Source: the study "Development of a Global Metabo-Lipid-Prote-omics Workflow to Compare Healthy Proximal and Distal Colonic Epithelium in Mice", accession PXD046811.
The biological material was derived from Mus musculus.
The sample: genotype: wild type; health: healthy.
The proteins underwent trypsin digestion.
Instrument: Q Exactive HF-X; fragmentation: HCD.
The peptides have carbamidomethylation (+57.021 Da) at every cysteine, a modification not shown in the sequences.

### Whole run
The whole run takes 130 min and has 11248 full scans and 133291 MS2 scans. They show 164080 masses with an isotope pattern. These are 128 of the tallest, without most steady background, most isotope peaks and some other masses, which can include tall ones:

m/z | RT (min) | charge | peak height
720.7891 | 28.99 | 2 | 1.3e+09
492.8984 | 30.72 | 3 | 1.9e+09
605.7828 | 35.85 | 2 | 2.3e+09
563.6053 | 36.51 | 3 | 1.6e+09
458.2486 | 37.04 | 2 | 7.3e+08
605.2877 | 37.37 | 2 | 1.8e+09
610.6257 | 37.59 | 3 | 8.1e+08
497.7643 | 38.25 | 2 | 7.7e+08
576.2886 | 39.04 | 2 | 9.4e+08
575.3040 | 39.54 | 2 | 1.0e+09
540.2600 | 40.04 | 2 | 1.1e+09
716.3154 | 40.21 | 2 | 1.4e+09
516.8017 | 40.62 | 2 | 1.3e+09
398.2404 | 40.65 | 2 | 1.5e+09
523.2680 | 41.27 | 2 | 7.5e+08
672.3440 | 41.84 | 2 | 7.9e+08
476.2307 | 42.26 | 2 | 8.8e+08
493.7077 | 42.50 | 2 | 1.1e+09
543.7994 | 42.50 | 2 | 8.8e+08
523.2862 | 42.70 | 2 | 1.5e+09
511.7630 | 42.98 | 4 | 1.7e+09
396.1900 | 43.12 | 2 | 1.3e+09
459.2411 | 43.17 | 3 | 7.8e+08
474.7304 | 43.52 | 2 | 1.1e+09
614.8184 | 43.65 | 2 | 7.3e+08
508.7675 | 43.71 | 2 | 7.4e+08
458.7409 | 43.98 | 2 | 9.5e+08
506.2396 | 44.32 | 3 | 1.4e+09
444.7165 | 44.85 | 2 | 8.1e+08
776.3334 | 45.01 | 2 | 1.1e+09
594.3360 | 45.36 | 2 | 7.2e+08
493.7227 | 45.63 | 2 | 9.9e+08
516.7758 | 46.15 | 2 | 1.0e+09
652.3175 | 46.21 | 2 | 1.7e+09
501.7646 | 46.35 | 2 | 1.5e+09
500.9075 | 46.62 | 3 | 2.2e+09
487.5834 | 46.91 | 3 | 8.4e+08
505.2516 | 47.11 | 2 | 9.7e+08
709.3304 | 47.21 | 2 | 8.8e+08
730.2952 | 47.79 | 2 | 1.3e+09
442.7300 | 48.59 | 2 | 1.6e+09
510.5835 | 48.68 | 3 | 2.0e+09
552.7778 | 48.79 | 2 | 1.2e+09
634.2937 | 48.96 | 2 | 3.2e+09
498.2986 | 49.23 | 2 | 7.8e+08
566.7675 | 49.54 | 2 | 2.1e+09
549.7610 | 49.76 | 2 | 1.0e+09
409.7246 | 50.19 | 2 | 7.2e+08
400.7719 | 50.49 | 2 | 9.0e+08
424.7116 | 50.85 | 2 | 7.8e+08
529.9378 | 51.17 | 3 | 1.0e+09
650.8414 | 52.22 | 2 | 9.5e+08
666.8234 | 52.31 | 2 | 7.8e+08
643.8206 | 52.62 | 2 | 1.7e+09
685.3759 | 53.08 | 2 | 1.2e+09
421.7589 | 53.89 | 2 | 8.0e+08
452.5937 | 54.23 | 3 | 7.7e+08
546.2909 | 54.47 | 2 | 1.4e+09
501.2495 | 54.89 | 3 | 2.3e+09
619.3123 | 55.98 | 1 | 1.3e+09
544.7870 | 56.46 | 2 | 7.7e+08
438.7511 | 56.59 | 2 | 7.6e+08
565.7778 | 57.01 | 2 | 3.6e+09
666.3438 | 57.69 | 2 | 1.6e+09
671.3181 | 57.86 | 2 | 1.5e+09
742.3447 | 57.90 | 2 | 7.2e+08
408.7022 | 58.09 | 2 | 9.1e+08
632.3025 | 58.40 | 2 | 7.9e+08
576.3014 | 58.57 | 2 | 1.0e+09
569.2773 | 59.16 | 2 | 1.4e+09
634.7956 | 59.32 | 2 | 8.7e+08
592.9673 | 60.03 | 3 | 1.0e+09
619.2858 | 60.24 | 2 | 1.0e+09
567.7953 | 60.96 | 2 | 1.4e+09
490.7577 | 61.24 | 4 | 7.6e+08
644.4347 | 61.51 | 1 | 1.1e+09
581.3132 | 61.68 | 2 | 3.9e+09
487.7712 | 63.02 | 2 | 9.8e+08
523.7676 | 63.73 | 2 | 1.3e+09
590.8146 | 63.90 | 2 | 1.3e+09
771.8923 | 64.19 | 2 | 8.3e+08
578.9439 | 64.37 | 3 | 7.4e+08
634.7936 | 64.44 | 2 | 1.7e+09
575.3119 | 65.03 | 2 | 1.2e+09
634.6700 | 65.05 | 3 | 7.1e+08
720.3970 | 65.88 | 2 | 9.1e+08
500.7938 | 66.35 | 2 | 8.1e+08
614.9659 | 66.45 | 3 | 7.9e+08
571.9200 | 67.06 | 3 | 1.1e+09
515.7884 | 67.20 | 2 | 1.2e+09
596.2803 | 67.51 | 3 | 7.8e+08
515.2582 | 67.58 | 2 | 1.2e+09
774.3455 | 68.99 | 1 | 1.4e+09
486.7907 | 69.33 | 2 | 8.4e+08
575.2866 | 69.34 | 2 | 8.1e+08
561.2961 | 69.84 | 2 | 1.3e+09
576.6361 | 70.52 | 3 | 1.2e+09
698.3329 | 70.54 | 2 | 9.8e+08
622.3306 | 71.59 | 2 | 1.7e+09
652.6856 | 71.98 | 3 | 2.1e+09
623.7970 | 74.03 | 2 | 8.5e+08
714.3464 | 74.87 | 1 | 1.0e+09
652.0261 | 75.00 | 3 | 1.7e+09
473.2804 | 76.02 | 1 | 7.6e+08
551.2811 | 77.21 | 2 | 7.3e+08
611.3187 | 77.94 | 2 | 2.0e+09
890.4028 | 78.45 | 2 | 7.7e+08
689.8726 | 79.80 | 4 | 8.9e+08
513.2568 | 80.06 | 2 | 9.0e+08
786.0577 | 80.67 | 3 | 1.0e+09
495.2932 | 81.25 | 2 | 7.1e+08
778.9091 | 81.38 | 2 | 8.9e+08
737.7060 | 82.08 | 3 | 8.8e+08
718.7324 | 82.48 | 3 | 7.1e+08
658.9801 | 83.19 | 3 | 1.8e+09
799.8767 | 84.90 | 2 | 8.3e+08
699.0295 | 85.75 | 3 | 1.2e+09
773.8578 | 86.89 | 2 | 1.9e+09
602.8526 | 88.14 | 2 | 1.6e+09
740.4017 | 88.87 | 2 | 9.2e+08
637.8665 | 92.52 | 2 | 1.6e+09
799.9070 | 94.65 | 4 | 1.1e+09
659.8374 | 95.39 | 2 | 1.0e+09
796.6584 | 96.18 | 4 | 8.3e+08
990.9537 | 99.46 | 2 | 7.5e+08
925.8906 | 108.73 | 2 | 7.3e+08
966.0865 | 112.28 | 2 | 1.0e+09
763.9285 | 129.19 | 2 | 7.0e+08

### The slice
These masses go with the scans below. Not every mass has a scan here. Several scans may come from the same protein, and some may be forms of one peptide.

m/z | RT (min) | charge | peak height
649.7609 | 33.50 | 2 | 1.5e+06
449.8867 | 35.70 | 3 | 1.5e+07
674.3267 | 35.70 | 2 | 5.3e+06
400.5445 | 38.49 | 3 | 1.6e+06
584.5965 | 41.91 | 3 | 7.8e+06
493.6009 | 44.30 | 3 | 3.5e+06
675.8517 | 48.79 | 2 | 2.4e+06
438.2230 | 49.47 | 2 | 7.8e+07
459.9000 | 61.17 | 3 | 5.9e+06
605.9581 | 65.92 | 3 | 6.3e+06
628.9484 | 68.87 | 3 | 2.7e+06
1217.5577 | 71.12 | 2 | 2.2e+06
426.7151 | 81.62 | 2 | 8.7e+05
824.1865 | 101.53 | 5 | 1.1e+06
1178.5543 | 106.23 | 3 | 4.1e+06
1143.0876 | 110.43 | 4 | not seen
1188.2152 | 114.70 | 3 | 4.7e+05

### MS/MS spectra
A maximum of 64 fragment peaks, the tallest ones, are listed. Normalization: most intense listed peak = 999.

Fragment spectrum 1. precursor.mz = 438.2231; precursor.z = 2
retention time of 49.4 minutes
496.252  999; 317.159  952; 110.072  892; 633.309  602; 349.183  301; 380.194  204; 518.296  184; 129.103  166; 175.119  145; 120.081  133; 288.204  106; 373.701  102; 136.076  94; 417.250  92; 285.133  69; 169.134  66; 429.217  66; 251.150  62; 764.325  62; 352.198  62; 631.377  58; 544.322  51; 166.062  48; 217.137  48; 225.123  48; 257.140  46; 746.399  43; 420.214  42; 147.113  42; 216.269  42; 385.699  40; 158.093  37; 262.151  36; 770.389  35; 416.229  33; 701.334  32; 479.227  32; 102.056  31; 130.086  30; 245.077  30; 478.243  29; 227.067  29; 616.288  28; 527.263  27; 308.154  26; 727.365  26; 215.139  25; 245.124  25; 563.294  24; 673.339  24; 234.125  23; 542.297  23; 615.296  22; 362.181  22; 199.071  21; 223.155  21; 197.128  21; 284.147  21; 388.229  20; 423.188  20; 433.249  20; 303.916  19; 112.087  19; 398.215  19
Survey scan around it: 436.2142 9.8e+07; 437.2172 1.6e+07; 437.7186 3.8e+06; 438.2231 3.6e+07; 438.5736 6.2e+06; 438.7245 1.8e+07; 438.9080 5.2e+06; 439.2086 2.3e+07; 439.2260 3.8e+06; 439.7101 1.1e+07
Peptide: (+42.01)-SIHFSSR, probability 0.99
Peak labels: 102.056 (a(1)), 110.072 (immonium H), 112.087 (immonium R-NH3), 120.081 (immonium F), 158.093 (y(1)-NH3), 175.119 (y(1)), 215.139 (a(2)), 223.155 (internal IH-CO), 225.123 (b(2)-H2O), 245.124 (y(2)-NH3), 251.150 (internal IH), 257.140 (internal HF-CO), 262.151 (y(2)), 285.133 (internal HF), 308.154 (y(5)-H2O++), 317.159 (y(5)++), 349.183 (y(3)), 352.198 (a(3)), 362.181 (b(3)-H2O), 373.701 (y(6)++), 380.194 (b(3)), 429.217 (p-H2O++), 478.243 (y(4)-H2O), 479.227 (y(4)-NH3), 496.252 (y(4)), 527.263 (b(4)), 615.296 (y(5)-H2O), 616.288 (y(5)-NH3), 633.309 (y(5)), 746.399 (y(6))

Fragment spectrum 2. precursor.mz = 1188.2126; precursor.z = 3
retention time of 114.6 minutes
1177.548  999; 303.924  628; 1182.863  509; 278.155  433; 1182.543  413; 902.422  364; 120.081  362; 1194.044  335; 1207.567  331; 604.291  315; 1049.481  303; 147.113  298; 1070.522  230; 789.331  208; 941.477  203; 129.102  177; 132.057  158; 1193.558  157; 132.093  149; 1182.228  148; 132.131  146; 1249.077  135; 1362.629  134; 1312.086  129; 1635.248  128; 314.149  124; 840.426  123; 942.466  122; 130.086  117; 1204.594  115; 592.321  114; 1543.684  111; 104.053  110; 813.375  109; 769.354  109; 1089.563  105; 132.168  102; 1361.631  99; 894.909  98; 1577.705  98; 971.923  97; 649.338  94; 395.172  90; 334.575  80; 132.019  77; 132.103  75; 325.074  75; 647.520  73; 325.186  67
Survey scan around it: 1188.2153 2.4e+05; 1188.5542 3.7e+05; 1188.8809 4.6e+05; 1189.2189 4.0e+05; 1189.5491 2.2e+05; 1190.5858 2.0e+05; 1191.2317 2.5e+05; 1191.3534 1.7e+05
Peptide: (+27.99)-FRCPEALFQPSFLGMESCGIHETTFNSIMK, probability 0.35
Peak labels: 104.053 (immonium M), 120.081 (immonium F), 129.102 (y(1)-H2O), 130.086 (y(1)-NH3), 147.113 (y(1)), 278.155 (y(2)), 395.172 (b(6)++), 592.321 (y(5)), 604.291 (y(10)++), 769.354 (y(13)++), 789.331 (b(6)), 840.426 (y(7)), 902.422 (b(7)), 941.477 (y(8)), 1049.481 (b(8)), 1070.522 (y(9)), 1177.548 (b(9)), 1182.228 (p-H2O+++), 1182.543 (p-NH3+++), 1193.558 (y(21)++), 1207.567 (y(10)), 1249.077 (y(22)-NH3++), 1361.631 (b(11)), 1362.629 (b(11) iso1), 1577.705 (b(27)-H2O++)

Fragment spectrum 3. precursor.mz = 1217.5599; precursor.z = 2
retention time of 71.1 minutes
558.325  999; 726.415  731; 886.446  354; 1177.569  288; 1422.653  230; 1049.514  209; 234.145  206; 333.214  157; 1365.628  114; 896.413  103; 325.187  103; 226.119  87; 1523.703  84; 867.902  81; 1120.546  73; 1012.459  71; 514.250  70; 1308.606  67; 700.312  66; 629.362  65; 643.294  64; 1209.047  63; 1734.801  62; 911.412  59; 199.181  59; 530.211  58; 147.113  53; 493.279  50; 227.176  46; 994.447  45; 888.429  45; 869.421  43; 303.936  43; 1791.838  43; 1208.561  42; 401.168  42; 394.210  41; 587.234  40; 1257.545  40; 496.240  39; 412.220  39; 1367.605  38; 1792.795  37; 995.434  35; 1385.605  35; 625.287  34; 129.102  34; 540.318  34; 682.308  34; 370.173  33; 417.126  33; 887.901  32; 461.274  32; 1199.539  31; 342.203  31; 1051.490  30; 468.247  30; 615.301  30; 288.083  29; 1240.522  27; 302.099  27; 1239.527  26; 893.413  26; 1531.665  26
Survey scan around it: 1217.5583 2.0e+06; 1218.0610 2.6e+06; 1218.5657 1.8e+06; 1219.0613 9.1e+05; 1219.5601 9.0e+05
Peptide: LLDGDEGPNTGGMGAYCPAPQVSK, probability 0.99
Peak labels: 129.102 (y(1)-H2O), 147.113 (y(1)), 199.181 (a(2)), 226.119 (internal PQ), 227.176 (b(2)), 234.145 (y(2)), 288.083 (internal DGD), 302.099 (internal GDE), 325.187 (internal PQV), 333.214 (y(3)), 342.203 (b(3)), 370.173 (internal GPNT), 394.210 (internal PAPQ), 401.168 (internal LDGD), 412.220 (internal PQVS), 417.126 (internal DGDE), 461.274 (y(4)), 493.279 (internal PAPQV), 496.240 (b(5)-H2O), 514.250 (b(5)), 540.318 (y(5)-H2O), 558.325 (y(5)), 615.301 (a(6)), 625.287 (b(6)-H2O), 629.362 (y(6)), 643.294 (b(6)), 682.308 (b(7)-H2O), 700.312 (b(7)), 726.415 (y(7)), 867.902 (y(17)++), 869.421 (y(8)-NH3), 886.446 (y(8)), 887.901 (y(18)-NH3++), 896.413 (y(18)++), 911.412 (b(9)), 994.447 (b(10)-H2O), 995.434 (b(10)-NH3), 1012.459 (b(10)), 1049.514 (y(9)), 1120.546 (y(10)), 1177.569 (y(11)), 1208.561 (p-H2O++), 1209.047 (p-NH3++), 1239.527 (b(13)-H2O), 1240.522 (b(13)-NH3), 1257.545 (b(13)), 1308.606 (y(12)), 1365.628 (y(13)), 1385.605 (b(15)), 1422.653 (y(14)), 1523.703 (y(15)), 1734.801 (y(17))

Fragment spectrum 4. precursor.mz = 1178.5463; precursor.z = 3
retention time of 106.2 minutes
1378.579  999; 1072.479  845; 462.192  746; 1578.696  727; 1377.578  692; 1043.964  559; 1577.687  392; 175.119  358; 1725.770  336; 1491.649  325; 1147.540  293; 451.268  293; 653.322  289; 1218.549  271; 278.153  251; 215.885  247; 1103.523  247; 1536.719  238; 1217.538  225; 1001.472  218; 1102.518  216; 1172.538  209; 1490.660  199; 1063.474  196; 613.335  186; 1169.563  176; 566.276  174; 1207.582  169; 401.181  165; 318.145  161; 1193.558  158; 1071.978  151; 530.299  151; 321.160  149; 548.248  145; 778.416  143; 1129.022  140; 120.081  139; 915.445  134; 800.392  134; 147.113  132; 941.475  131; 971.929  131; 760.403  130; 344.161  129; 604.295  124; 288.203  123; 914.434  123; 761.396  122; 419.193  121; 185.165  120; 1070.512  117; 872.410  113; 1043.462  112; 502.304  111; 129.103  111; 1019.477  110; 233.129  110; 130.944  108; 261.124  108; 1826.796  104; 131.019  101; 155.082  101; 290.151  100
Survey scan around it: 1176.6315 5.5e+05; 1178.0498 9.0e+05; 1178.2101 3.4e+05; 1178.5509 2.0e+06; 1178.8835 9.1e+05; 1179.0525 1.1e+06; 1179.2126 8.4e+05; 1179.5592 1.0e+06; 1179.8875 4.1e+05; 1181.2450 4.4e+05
Peptide: FRCP(+15.99)EALFQ(-17.03)PSFLGMESCGIHETTFNSIMK, probability 0.40
Peak labels: 120.081 (immonium F), 129.103 (y(1)-H2O), 147.113 (y(1)), 261.124 (y(2)-NH3), 278.153 (y(2)), 604.295 (y(10)++), 872.410 (b(7)-H2O), 941.475 (y(8)), 1019.477 (b(8)-H2O), 1070.512 (y(9)), 1172.538 (p-H2O+++), 1193.558 (y(21)++), 1207.582 (y(10))

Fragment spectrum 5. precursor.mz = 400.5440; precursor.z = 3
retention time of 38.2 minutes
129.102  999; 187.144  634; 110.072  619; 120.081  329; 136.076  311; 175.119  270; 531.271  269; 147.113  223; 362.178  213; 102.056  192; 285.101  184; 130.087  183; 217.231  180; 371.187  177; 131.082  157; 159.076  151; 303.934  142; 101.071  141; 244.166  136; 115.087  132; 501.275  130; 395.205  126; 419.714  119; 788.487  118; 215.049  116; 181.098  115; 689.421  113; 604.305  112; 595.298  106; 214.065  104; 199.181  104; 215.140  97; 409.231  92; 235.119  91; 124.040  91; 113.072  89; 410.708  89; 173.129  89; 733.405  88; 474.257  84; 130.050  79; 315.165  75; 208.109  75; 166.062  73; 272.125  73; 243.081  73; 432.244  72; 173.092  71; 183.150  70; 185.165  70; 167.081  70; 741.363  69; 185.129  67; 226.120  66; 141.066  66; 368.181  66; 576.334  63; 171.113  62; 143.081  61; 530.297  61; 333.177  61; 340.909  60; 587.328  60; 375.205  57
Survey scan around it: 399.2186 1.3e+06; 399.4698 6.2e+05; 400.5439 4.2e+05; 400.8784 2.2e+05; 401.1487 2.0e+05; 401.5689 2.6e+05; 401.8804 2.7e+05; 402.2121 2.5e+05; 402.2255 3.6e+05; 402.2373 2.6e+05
Peptide: TIFPHTAGNNK, probability 0.99
Peak labels: 110.072 (immonium H), 120.081 (immonium F), 129.102 (y(1)-H2O), 130.087 (y(1)-NH3), 131.082 (y(2)++), 147.113 (y(1)), 187.144 (a(2)), 215.140 (b(2)), 362.178 (y(7)-H2O++), 371.187 (y(7)++), 375.205 (y(3)), 410.708 (y(8)-H2O++), 419.714 (y(8)++), 604.305 (y(6)), 741.363 (y(7))

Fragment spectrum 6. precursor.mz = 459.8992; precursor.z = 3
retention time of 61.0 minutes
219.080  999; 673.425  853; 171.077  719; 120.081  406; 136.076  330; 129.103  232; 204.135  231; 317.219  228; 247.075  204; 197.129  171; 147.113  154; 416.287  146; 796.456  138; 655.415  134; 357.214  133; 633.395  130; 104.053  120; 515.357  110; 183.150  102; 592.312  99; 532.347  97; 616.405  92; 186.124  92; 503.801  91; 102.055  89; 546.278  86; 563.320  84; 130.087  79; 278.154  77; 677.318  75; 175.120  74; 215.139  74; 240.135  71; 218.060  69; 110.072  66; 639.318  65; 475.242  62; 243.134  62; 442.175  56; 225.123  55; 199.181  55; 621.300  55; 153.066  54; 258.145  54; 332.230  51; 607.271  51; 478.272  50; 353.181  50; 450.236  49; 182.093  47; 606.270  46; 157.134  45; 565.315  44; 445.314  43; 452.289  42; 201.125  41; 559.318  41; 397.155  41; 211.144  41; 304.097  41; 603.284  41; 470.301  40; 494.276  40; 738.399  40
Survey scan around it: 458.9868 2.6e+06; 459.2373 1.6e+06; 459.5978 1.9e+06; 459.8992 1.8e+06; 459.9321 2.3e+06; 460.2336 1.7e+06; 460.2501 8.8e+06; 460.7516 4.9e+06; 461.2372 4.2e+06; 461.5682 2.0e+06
Peptide: GIHETTFNSIMK, probability 0.90
Peak labels: 102.055 (immonium E), 104.053 (immonium M), 110.072 (immonium H), 120.081 (immonium F), 129.103 (y(1)-H2O), 130.087 (y(1)-NH3), 147.113 (y(1)), 278.154 (y(2)), 478.272 (y(4)), 592.312 (y(5)), 621.300 (b(6)-H2O)
Probable second peptide in the scan: DMGTVVLGK/2 at m/z 460.25, with 204.135 (y(2)), 247.075 (b(2)), 304.097 (b(3)), 317.219 (y(3)), 416.287 (y(4)), 515.357 (y(5)), 603.284 (b(6)), 616.405 (y(6)), 673.425 (y(7))

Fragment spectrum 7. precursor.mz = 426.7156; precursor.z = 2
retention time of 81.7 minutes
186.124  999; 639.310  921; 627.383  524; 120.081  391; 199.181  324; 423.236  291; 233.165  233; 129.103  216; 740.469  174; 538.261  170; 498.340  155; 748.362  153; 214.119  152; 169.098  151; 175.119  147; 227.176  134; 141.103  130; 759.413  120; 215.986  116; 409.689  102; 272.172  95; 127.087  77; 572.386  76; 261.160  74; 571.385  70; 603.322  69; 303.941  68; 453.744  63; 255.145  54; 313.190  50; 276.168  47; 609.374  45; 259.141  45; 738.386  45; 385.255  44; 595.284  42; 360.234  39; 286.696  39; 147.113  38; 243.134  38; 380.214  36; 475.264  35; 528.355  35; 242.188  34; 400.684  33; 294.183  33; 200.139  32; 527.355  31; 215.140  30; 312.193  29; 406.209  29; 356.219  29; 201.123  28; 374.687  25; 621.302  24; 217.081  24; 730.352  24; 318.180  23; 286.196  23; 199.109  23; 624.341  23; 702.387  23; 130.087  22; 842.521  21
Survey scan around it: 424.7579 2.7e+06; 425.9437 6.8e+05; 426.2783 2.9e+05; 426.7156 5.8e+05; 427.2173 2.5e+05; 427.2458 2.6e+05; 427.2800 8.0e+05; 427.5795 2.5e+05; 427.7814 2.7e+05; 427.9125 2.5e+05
Peptide: KGFEDTR, probability 0.75
Peak labels: 120.081 (immonium F), 169.098 (b(2)-NH3), 175.119 (y(1)), 186.124 (b(2)), 259.141 (y(2)-NH3), 276.168 (y(2))
Probable second peptide in the scan: ILELIPR/2 at m/z 427.28, with 227.176 (b(2)), 272.172 (y(2)), 356.219 (b(3)), 385.255 (y(3)), 498.340 (y(4)), 627.383 (y(5)), 740.469 (y(6))

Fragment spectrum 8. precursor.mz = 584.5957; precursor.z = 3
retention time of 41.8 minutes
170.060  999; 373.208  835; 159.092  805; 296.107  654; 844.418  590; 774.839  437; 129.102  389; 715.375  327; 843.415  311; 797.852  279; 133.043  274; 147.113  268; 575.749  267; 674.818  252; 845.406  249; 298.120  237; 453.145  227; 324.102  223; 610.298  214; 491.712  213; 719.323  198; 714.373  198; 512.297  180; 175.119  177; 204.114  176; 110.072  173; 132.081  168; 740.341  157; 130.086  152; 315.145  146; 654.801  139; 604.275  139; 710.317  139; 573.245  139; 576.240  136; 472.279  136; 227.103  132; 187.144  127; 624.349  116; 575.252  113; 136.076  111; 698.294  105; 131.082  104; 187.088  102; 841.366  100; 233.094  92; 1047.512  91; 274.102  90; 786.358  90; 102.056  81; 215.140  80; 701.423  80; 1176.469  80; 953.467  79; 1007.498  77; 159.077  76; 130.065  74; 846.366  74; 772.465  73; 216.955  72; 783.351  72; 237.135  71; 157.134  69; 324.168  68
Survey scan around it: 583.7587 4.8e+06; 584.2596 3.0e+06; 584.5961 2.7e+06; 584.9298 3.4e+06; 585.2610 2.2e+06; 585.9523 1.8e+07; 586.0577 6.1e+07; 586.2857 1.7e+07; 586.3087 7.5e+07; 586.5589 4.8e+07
Peptide: WQETCCDATKVPEK, probability 0.99
Peak labels: 102.056 (immonium E), 129.102 (y(1)-H2O), 130.086 (y(1)-NH3), 133.043 (immonium C(cam)), 147.113 (y(1)), 159.092 (immonium W), 298.120 (b(2)-NH3), 315.145 (b(2)), 373.208 (y(3)), 472.279 (y(4)), 604.275 (y(10)++), 654.801 (y(11)++), 701.423 (y(6)), 710.317 (y(12)-H2O++), 719.323 (y(12)++), 772.465 (y(7)), 774.839 (y(13)-NH3++), 783.351 (y(13)++), 1047.512 (y(9))
Probable second peptide in the scan: CYEMASHLR/2 at m/z 583.76, with 175.119 (y(1)), 324.102 (b(2)), 453.145 (b(3)), 512.297 (y(4)), 714.373 (y(6)), 843.415 (y(7))

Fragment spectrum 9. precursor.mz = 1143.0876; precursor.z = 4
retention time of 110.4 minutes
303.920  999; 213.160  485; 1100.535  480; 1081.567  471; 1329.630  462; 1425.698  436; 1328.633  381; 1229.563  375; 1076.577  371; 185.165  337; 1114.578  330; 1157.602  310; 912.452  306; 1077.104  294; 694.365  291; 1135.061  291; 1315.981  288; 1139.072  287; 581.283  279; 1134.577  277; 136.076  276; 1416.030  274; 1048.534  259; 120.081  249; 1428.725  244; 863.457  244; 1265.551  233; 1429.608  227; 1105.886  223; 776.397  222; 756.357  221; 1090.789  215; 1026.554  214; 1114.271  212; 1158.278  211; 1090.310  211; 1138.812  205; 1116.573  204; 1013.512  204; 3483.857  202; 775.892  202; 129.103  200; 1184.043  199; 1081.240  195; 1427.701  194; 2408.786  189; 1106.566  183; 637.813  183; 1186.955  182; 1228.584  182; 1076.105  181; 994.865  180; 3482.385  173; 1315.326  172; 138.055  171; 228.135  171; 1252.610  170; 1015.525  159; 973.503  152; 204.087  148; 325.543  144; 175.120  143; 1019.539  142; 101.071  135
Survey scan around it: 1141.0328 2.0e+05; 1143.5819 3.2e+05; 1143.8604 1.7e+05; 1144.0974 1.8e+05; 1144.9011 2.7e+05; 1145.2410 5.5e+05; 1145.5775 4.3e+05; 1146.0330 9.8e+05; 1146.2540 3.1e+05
Peptide: no reliable match

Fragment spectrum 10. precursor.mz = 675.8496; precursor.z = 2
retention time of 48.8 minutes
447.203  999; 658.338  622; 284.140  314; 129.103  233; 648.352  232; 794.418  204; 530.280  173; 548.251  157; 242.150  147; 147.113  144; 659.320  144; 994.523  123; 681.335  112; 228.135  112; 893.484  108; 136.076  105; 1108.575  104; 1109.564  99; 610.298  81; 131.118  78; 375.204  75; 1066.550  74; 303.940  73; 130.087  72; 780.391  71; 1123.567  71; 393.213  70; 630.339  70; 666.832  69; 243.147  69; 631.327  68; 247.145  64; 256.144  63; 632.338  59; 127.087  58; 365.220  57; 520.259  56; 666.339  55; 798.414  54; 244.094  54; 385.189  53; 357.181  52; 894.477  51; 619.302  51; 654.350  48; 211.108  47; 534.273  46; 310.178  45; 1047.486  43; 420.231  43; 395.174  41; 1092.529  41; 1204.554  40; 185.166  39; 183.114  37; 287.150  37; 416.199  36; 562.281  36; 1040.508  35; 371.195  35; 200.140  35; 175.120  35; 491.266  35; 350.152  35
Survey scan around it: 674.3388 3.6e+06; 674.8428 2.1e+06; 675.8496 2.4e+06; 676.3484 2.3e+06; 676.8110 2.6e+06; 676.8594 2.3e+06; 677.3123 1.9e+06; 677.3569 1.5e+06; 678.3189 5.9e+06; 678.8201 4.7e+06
Peptide: LNETLDENFKK, probability 0.99
Peak labels: 129.103 (y(1)-H2O), 130.087 (y(1)-NH3), 147.113 (y(1)), 200.140 (a(2)), 211.108 (b(2)-NH3), 228.135 (b(2)), 357.181 (b(3)), 610.298 (y(10)-H2O++), 619.302 (y(10)++), 780.391 (y(6)), 893.484 (y(7)), 994.523 (y(8)), 1123.567 (y(9))

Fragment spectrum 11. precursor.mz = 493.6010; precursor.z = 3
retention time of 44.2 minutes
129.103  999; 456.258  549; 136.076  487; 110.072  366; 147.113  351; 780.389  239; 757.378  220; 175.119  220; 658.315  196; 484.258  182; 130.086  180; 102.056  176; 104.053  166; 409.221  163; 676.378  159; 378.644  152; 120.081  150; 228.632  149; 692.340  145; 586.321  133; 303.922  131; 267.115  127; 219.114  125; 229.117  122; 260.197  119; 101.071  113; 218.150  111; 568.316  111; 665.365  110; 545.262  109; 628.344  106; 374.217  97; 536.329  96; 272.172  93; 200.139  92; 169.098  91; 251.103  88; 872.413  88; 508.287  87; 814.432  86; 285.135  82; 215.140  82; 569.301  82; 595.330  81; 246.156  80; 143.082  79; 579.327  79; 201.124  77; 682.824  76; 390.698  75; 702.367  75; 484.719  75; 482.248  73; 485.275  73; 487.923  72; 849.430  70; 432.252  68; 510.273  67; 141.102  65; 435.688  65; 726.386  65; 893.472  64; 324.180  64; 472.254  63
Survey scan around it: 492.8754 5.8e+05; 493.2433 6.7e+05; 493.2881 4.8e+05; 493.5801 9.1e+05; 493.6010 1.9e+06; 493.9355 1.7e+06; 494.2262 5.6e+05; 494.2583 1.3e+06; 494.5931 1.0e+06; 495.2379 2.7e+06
Relative to scan 10, this peptide measures about 128.10 Da heavier. Shared peaks include that scan's y(1), y(6) and y(7). Moved by the same mass: scan 10's b(3) to 485.275 (b(4) here).
Peptide: KLNETLDENFKK, probability 0.99
Peak labels: 102.056 (immonium E), 120.081 (immonium F), 129.103 (y(1)-H2O), 130.086 (y(1)-NH3), 147.113 (y(1)), 324.180 (y(5)-H2O++), 390.698 (y(6)++), 485.275 (b(4)), 487.923 (p-NH3+++), 568.316 (b(5)-H2O), 586.321 (b(5)), 665.365 (y(5)), 780.389 (y(6)), 814.432 (b(7)), 893.472 (y(7))
Probable second peptide in the scan: KHNNCMASHLTPAVYAR/4 at m/z 493.24, with 175.119 (y(1)), 246.156 (y(2)), 409.221 (y(3)), 508.287 (y(4)), 579.327 (y(5)), 676.378 (y(6))

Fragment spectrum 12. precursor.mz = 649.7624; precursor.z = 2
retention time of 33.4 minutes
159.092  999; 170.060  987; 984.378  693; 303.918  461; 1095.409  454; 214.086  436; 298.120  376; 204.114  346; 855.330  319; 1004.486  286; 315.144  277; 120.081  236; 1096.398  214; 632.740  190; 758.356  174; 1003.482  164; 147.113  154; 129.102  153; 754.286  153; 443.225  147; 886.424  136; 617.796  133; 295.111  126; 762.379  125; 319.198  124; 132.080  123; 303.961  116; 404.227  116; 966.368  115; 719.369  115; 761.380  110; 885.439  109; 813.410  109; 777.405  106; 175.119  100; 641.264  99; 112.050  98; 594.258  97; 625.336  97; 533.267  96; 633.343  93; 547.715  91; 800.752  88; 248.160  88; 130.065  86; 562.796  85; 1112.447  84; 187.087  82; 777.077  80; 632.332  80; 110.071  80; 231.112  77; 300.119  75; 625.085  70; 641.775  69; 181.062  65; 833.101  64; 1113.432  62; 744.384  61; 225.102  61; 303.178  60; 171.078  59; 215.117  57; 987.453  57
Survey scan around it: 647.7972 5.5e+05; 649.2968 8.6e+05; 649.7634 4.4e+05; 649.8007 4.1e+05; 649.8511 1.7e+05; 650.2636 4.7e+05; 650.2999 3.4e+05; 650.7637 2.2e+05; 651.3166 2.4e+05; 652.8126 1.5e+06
Compared with scan 8, the neutral mass is about 453.26 Da lighter. The peaks in common include scan 8's b(2) and y(1). Moved by the same mass: that scan's y(9) to 594.258 (y(5) here).
Peptide: WQETCCDATK, probability 0.99
Peak labels: 129.102 (y(1)-H2O), 147.113 (y(1)), 159.092 (immonium W), 248.160 (y(2)), 298.120 (b(2)-NH3), 315.144 (b(2)), 319.198 (y(3)), 547.715 (y(9)-H2O++), 594.258 (y(5)), 754.286 (y(6)), 855.330 (y(7)), 966.368 (y(8)-H2O), 984.378 (y(8)), 1095.409 (y(9)-NH3), 1112.447 (y(9))
Probable second peptide in the scan: FM(+15.99)NQEVETQR/2 at m/z 649.30, with 175.119 (y(1)), 295.111 (b(2)), 303.178 (y(2)), 404.227 (y(3)), 533.267 (y(4)), 632.332 (y(5)), 761.380 (y(6)), 1003.482 (y(8))

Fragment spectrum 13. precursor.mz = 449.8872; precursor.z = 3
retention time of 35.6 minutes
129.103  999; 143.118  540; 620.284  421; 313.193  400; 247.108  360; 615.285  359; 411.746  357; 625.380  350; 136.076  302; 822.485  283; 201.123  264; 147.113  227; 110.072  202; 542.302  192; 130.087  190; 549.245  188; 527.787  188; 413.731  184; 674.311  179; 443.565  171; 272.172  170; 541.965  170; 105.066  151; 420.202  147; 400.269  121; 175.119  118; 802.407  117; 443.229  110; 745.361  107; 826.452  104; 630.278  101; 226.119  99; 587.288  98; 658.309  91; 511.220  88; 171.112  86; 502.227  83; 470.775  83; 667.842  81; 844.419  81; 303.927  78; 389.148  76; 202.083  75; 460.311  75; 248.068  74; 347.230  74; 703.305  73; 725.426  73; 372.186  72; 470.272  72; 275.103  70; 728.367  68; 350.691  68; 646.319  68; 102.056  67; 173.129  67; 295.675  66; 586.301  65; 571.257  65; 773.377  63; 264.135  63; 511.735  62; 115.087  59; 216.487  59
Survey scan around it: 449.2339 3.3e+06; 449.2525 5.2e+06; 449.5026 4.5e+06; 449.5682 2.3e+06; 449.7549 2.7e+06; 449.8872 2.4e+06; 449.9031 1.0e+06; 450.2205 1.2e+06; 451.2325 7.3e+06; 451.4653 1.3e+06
Peptide: NTRNEIAEMNR, probability 0.90
Peak labels: 102.056 (immonium E), 175.119 (y(1)), 420.202 (y(3)), 549.245 (y(4)), 587.288 (a(5)), 615.285 (b(5)), 620.284 (y(5)), 728.367 (b(6))

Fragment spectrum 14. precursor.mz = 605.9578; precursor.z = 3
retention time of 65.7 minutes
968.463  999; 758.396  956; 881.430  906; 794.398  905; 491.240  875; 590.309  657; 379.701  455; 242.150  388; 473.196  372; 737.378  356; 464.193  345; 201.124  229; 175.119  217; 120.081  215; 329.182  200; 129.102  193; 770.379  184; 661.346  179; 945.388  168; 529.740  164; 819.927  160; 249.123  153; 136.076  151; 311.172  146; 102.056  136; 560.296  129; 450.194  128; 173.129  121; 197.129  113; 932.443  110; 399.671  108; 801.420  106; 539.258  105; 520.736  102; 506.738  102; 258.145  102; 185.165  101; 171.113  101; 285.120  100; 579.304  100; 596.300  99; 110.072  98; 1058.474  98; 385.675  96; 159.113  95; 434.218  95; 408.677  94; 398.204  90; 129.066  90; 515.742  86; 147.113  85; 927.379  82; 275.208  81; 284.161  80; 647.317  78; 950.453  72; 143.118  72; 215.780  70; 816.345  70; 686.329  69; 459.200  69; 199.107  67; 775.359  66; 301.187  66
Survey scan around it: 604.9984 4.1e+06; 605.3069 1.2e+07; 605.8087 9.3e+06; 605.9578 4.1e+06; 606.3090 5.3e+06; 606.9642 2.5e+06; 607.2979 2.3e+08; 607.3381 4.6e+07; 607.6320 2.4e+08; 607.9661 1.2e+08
Peptide: EFMDRHEIPTAQWR, probability 0.99
Peak labels: 102.056 (a(1)), 110.072 (immonium H), 120.081 (immonium F), 175.119 (y(1)), 249.123 (a(2)), 379.701 (y(6)++), 398.204 (internal PTAQ), 399.671 (b(6)-H2O++), 408.677 (b(6)++), 464.193 (b(7)-H2O++), 473.196 (b(7)++), 520.736 (b(8)-H2O++), 529.740 (b(8)++), 560.296 (y(4)), 661.346 (y(5)), 758.396 (y(6)), 770.379 (y(12)++), 816.345 (b(6)), 927.379 (b(7)-H2O), 945.388 (b(7)), 1058.474 (b(8))

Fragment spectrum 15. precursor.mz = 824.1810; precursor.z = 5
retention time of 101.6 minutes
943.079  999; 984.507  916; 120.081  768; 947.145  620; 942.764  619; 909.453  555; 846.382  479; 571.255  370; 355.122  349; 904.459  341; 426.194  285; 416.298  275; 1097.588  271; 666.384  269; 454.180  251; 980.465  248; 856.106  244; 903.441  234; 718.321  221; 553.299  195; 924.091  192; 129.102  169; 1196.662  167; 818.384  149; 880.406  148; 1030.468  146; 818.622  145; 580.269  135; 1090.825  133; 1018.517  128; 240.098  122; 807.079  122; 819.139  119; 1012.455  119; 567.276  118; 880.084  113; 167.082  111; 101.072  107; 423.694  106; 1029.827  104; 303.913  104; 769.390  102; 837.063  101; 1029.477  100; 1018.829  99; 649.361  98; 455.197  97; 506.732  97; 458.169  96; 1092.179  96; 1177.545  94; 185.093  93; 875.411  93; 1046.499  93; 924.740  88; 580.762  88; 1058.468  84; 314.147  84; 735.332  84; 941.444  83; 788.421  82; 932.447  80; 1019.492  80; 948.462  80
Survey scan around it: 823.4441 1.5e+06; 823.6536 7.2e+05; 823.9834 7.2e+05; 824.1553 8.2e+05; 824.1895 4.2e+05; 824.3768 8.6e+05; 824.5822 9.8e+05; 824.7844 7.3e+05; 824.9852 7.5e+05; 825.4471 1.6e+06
Peptide: CPEALFQPSFLGMESCGIHETTFN(-17.03)SIM(+15.99)KCDVDIRK, probability 0.20 or CPEALFQPSFLGM(+15.99)ESCGIHETTFN(-17.03)SIMKCDVDIRK, probability 0.10
These differ only in where the modification sits.
Peak labels for the leading candidate: 101.072 (immonium Q), 120.081 (immonium F), 129.102 (y(1)-H2O), 416.298 (y(3)), 458.169 (b(4)), 571.255 (b(5)), 718.321 (b(6)), 818.384 (a(7)), 846.382 (b(7)), 880.406 (y(22)+++), 924.091 (y(23)+++), 943.079 (y(24)+++), 1012.455 (b(9)-H2O), 1030.468 (b(9)), 1177.545 (b(10))

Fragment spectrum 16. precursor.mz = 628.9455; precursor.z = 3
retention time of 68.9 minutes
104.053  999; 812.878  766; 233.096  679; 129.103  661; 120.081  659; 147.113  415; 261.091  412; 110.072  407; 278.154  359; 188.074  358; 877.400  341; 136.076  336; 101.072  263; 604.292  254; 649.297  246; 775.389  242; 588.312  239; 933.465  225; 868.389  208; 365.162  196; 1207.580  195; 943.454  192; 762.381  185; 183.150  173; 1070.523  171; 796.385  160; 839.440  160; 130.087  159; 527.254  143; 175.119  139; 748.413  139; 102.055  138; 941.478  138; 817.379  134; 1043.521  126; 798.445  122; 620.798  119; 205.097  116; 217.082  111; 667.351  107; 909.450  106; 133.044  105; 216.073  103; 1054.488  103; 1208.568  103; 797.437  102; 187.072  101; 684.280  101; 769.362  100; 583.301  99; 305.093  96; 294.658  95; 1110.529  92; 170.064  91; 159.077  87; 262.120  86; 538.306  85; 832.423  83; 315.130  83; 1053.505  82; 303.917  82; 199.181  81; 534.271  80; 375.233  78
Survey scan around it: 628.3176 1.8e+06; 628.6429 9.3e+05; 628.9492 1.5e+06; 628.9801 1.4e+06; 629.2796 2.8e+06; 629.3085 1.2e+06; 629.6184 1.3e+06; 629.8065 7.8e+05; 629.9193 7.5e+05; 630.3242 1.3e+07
Peptide: MESCGIHETTFNSIMK, probability 0.99
Peak labels: 102.055 (immonium E), 104.053 (immonium M), 110.072 (immonium H), 120.081 (immonium F), 129.103 (y(1)-H2O), 130.087 (y(1)-NH3), 133.044 (immonium C(cam)), 147.113 (y(1)), 217.082 (internal ES), 233.096 (a(2)), 261.091 (b(2)), 262.120 (internal FN), 278.154 (y(2)), 305.093 (internal SCG), 527.254 (y(9)-NH3++), 604.292 (y(10)++), 769.362 (y(13)++), 812.878 (y(14)++), 868.389 (y(15)-H2O++), 877.400 (y(15)++), 941.478 (y(8)), 1070.523 (y(9)), 1207.580 (y(10))

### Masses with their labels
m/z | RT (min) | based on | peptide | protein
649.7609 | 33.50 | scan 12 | WQETCCDATK | Baiap2l1
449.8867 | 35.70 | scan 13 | NTRNEIAEMNR | Krt7 (or a close relative)
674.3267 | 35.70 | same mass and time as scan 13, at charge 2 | NTRNEIAEMNR | Krt7 (or a close relative)
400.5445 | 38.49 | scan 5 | TIFPHTAGNNK | Baiap2l1
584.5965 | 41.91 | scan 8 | WQETCCDATKVPEK | Baiap2l1
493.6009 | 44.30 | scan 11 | KLNETLDENFKK | Baiap2l1
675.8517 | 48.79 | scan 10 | LNETLDENFKK | Baiap2l1
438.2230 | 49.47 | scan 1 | (+42.01)-SIHFSSR | Krt7 (or a close relative)
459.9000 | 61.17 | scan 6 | GIHETTFNSIMK | Actg1 (or a close relative)
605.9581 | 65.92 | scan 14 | EFMDRHEIPTAQWR | Gart
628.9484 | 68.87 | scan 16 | MESCGIHETTFNSIMK | Actg1 (or a close relative)
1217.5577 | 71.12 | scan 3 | LLDGDEGPNTGGMGAYCPAPQVSK | Gart
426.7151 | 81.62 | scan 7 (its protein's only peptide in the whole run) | KGFEDTR (uncertain) | Nrap, if the peptide is right (rests on one peptide)
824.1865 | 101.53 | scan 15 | CPEALFQPSFLGMESCGIHETTFN(-17.03)SIM(+15.99)KCDVDIRK (only a guess) | Actg1 (or a close relative), if the peptide is right
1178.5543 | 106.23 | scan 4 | FRCP(+15.99)EALFQ(-17.03)PSFLGMESCGIHETTFNSIMK (only a guess) | Actg1 (or a close relative), if the peptide is right
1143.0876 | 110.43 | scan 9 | not assigned | -
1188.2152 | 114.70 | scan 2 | (+27.99)-FRCPEALFQPSFLGMESCGIHETTFNSIMK (only a guess) | Actg1 (or a close relative), if the peptide is right

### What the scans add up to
- Scans 1 and 13: 2 peptides of Keratin, type II cytoskeletal 7 (Krt7, Q9DCV7). These scans cover residues 2-8 and 297-307 of its 457 residues.
- Scans 3 and 14: 2 peptides of Trifunctional purine biosynthetic protein adenosine-3 (Gart, Q64737). These scans cover residues 112-125 and 221-244 of its 1010 residues.
- Scans 5, 8, 10, 11 and 12: 5 peptides of BAR/IMD domain-containing adapter protein 2-like 1 (Baiap2l1, Q9DBJ3). These scans cover residues 84-95, 225-238 and 347-357 of its 514 residues.
- Scans 6 and 16: 2 peptides of Actin, cytoplasmic 2 (Actg1, P63260). These scans cover residues 269-284 of its 375 residues. Each could also come from a close relative. Scans 2, 4 and 15 may belong here too.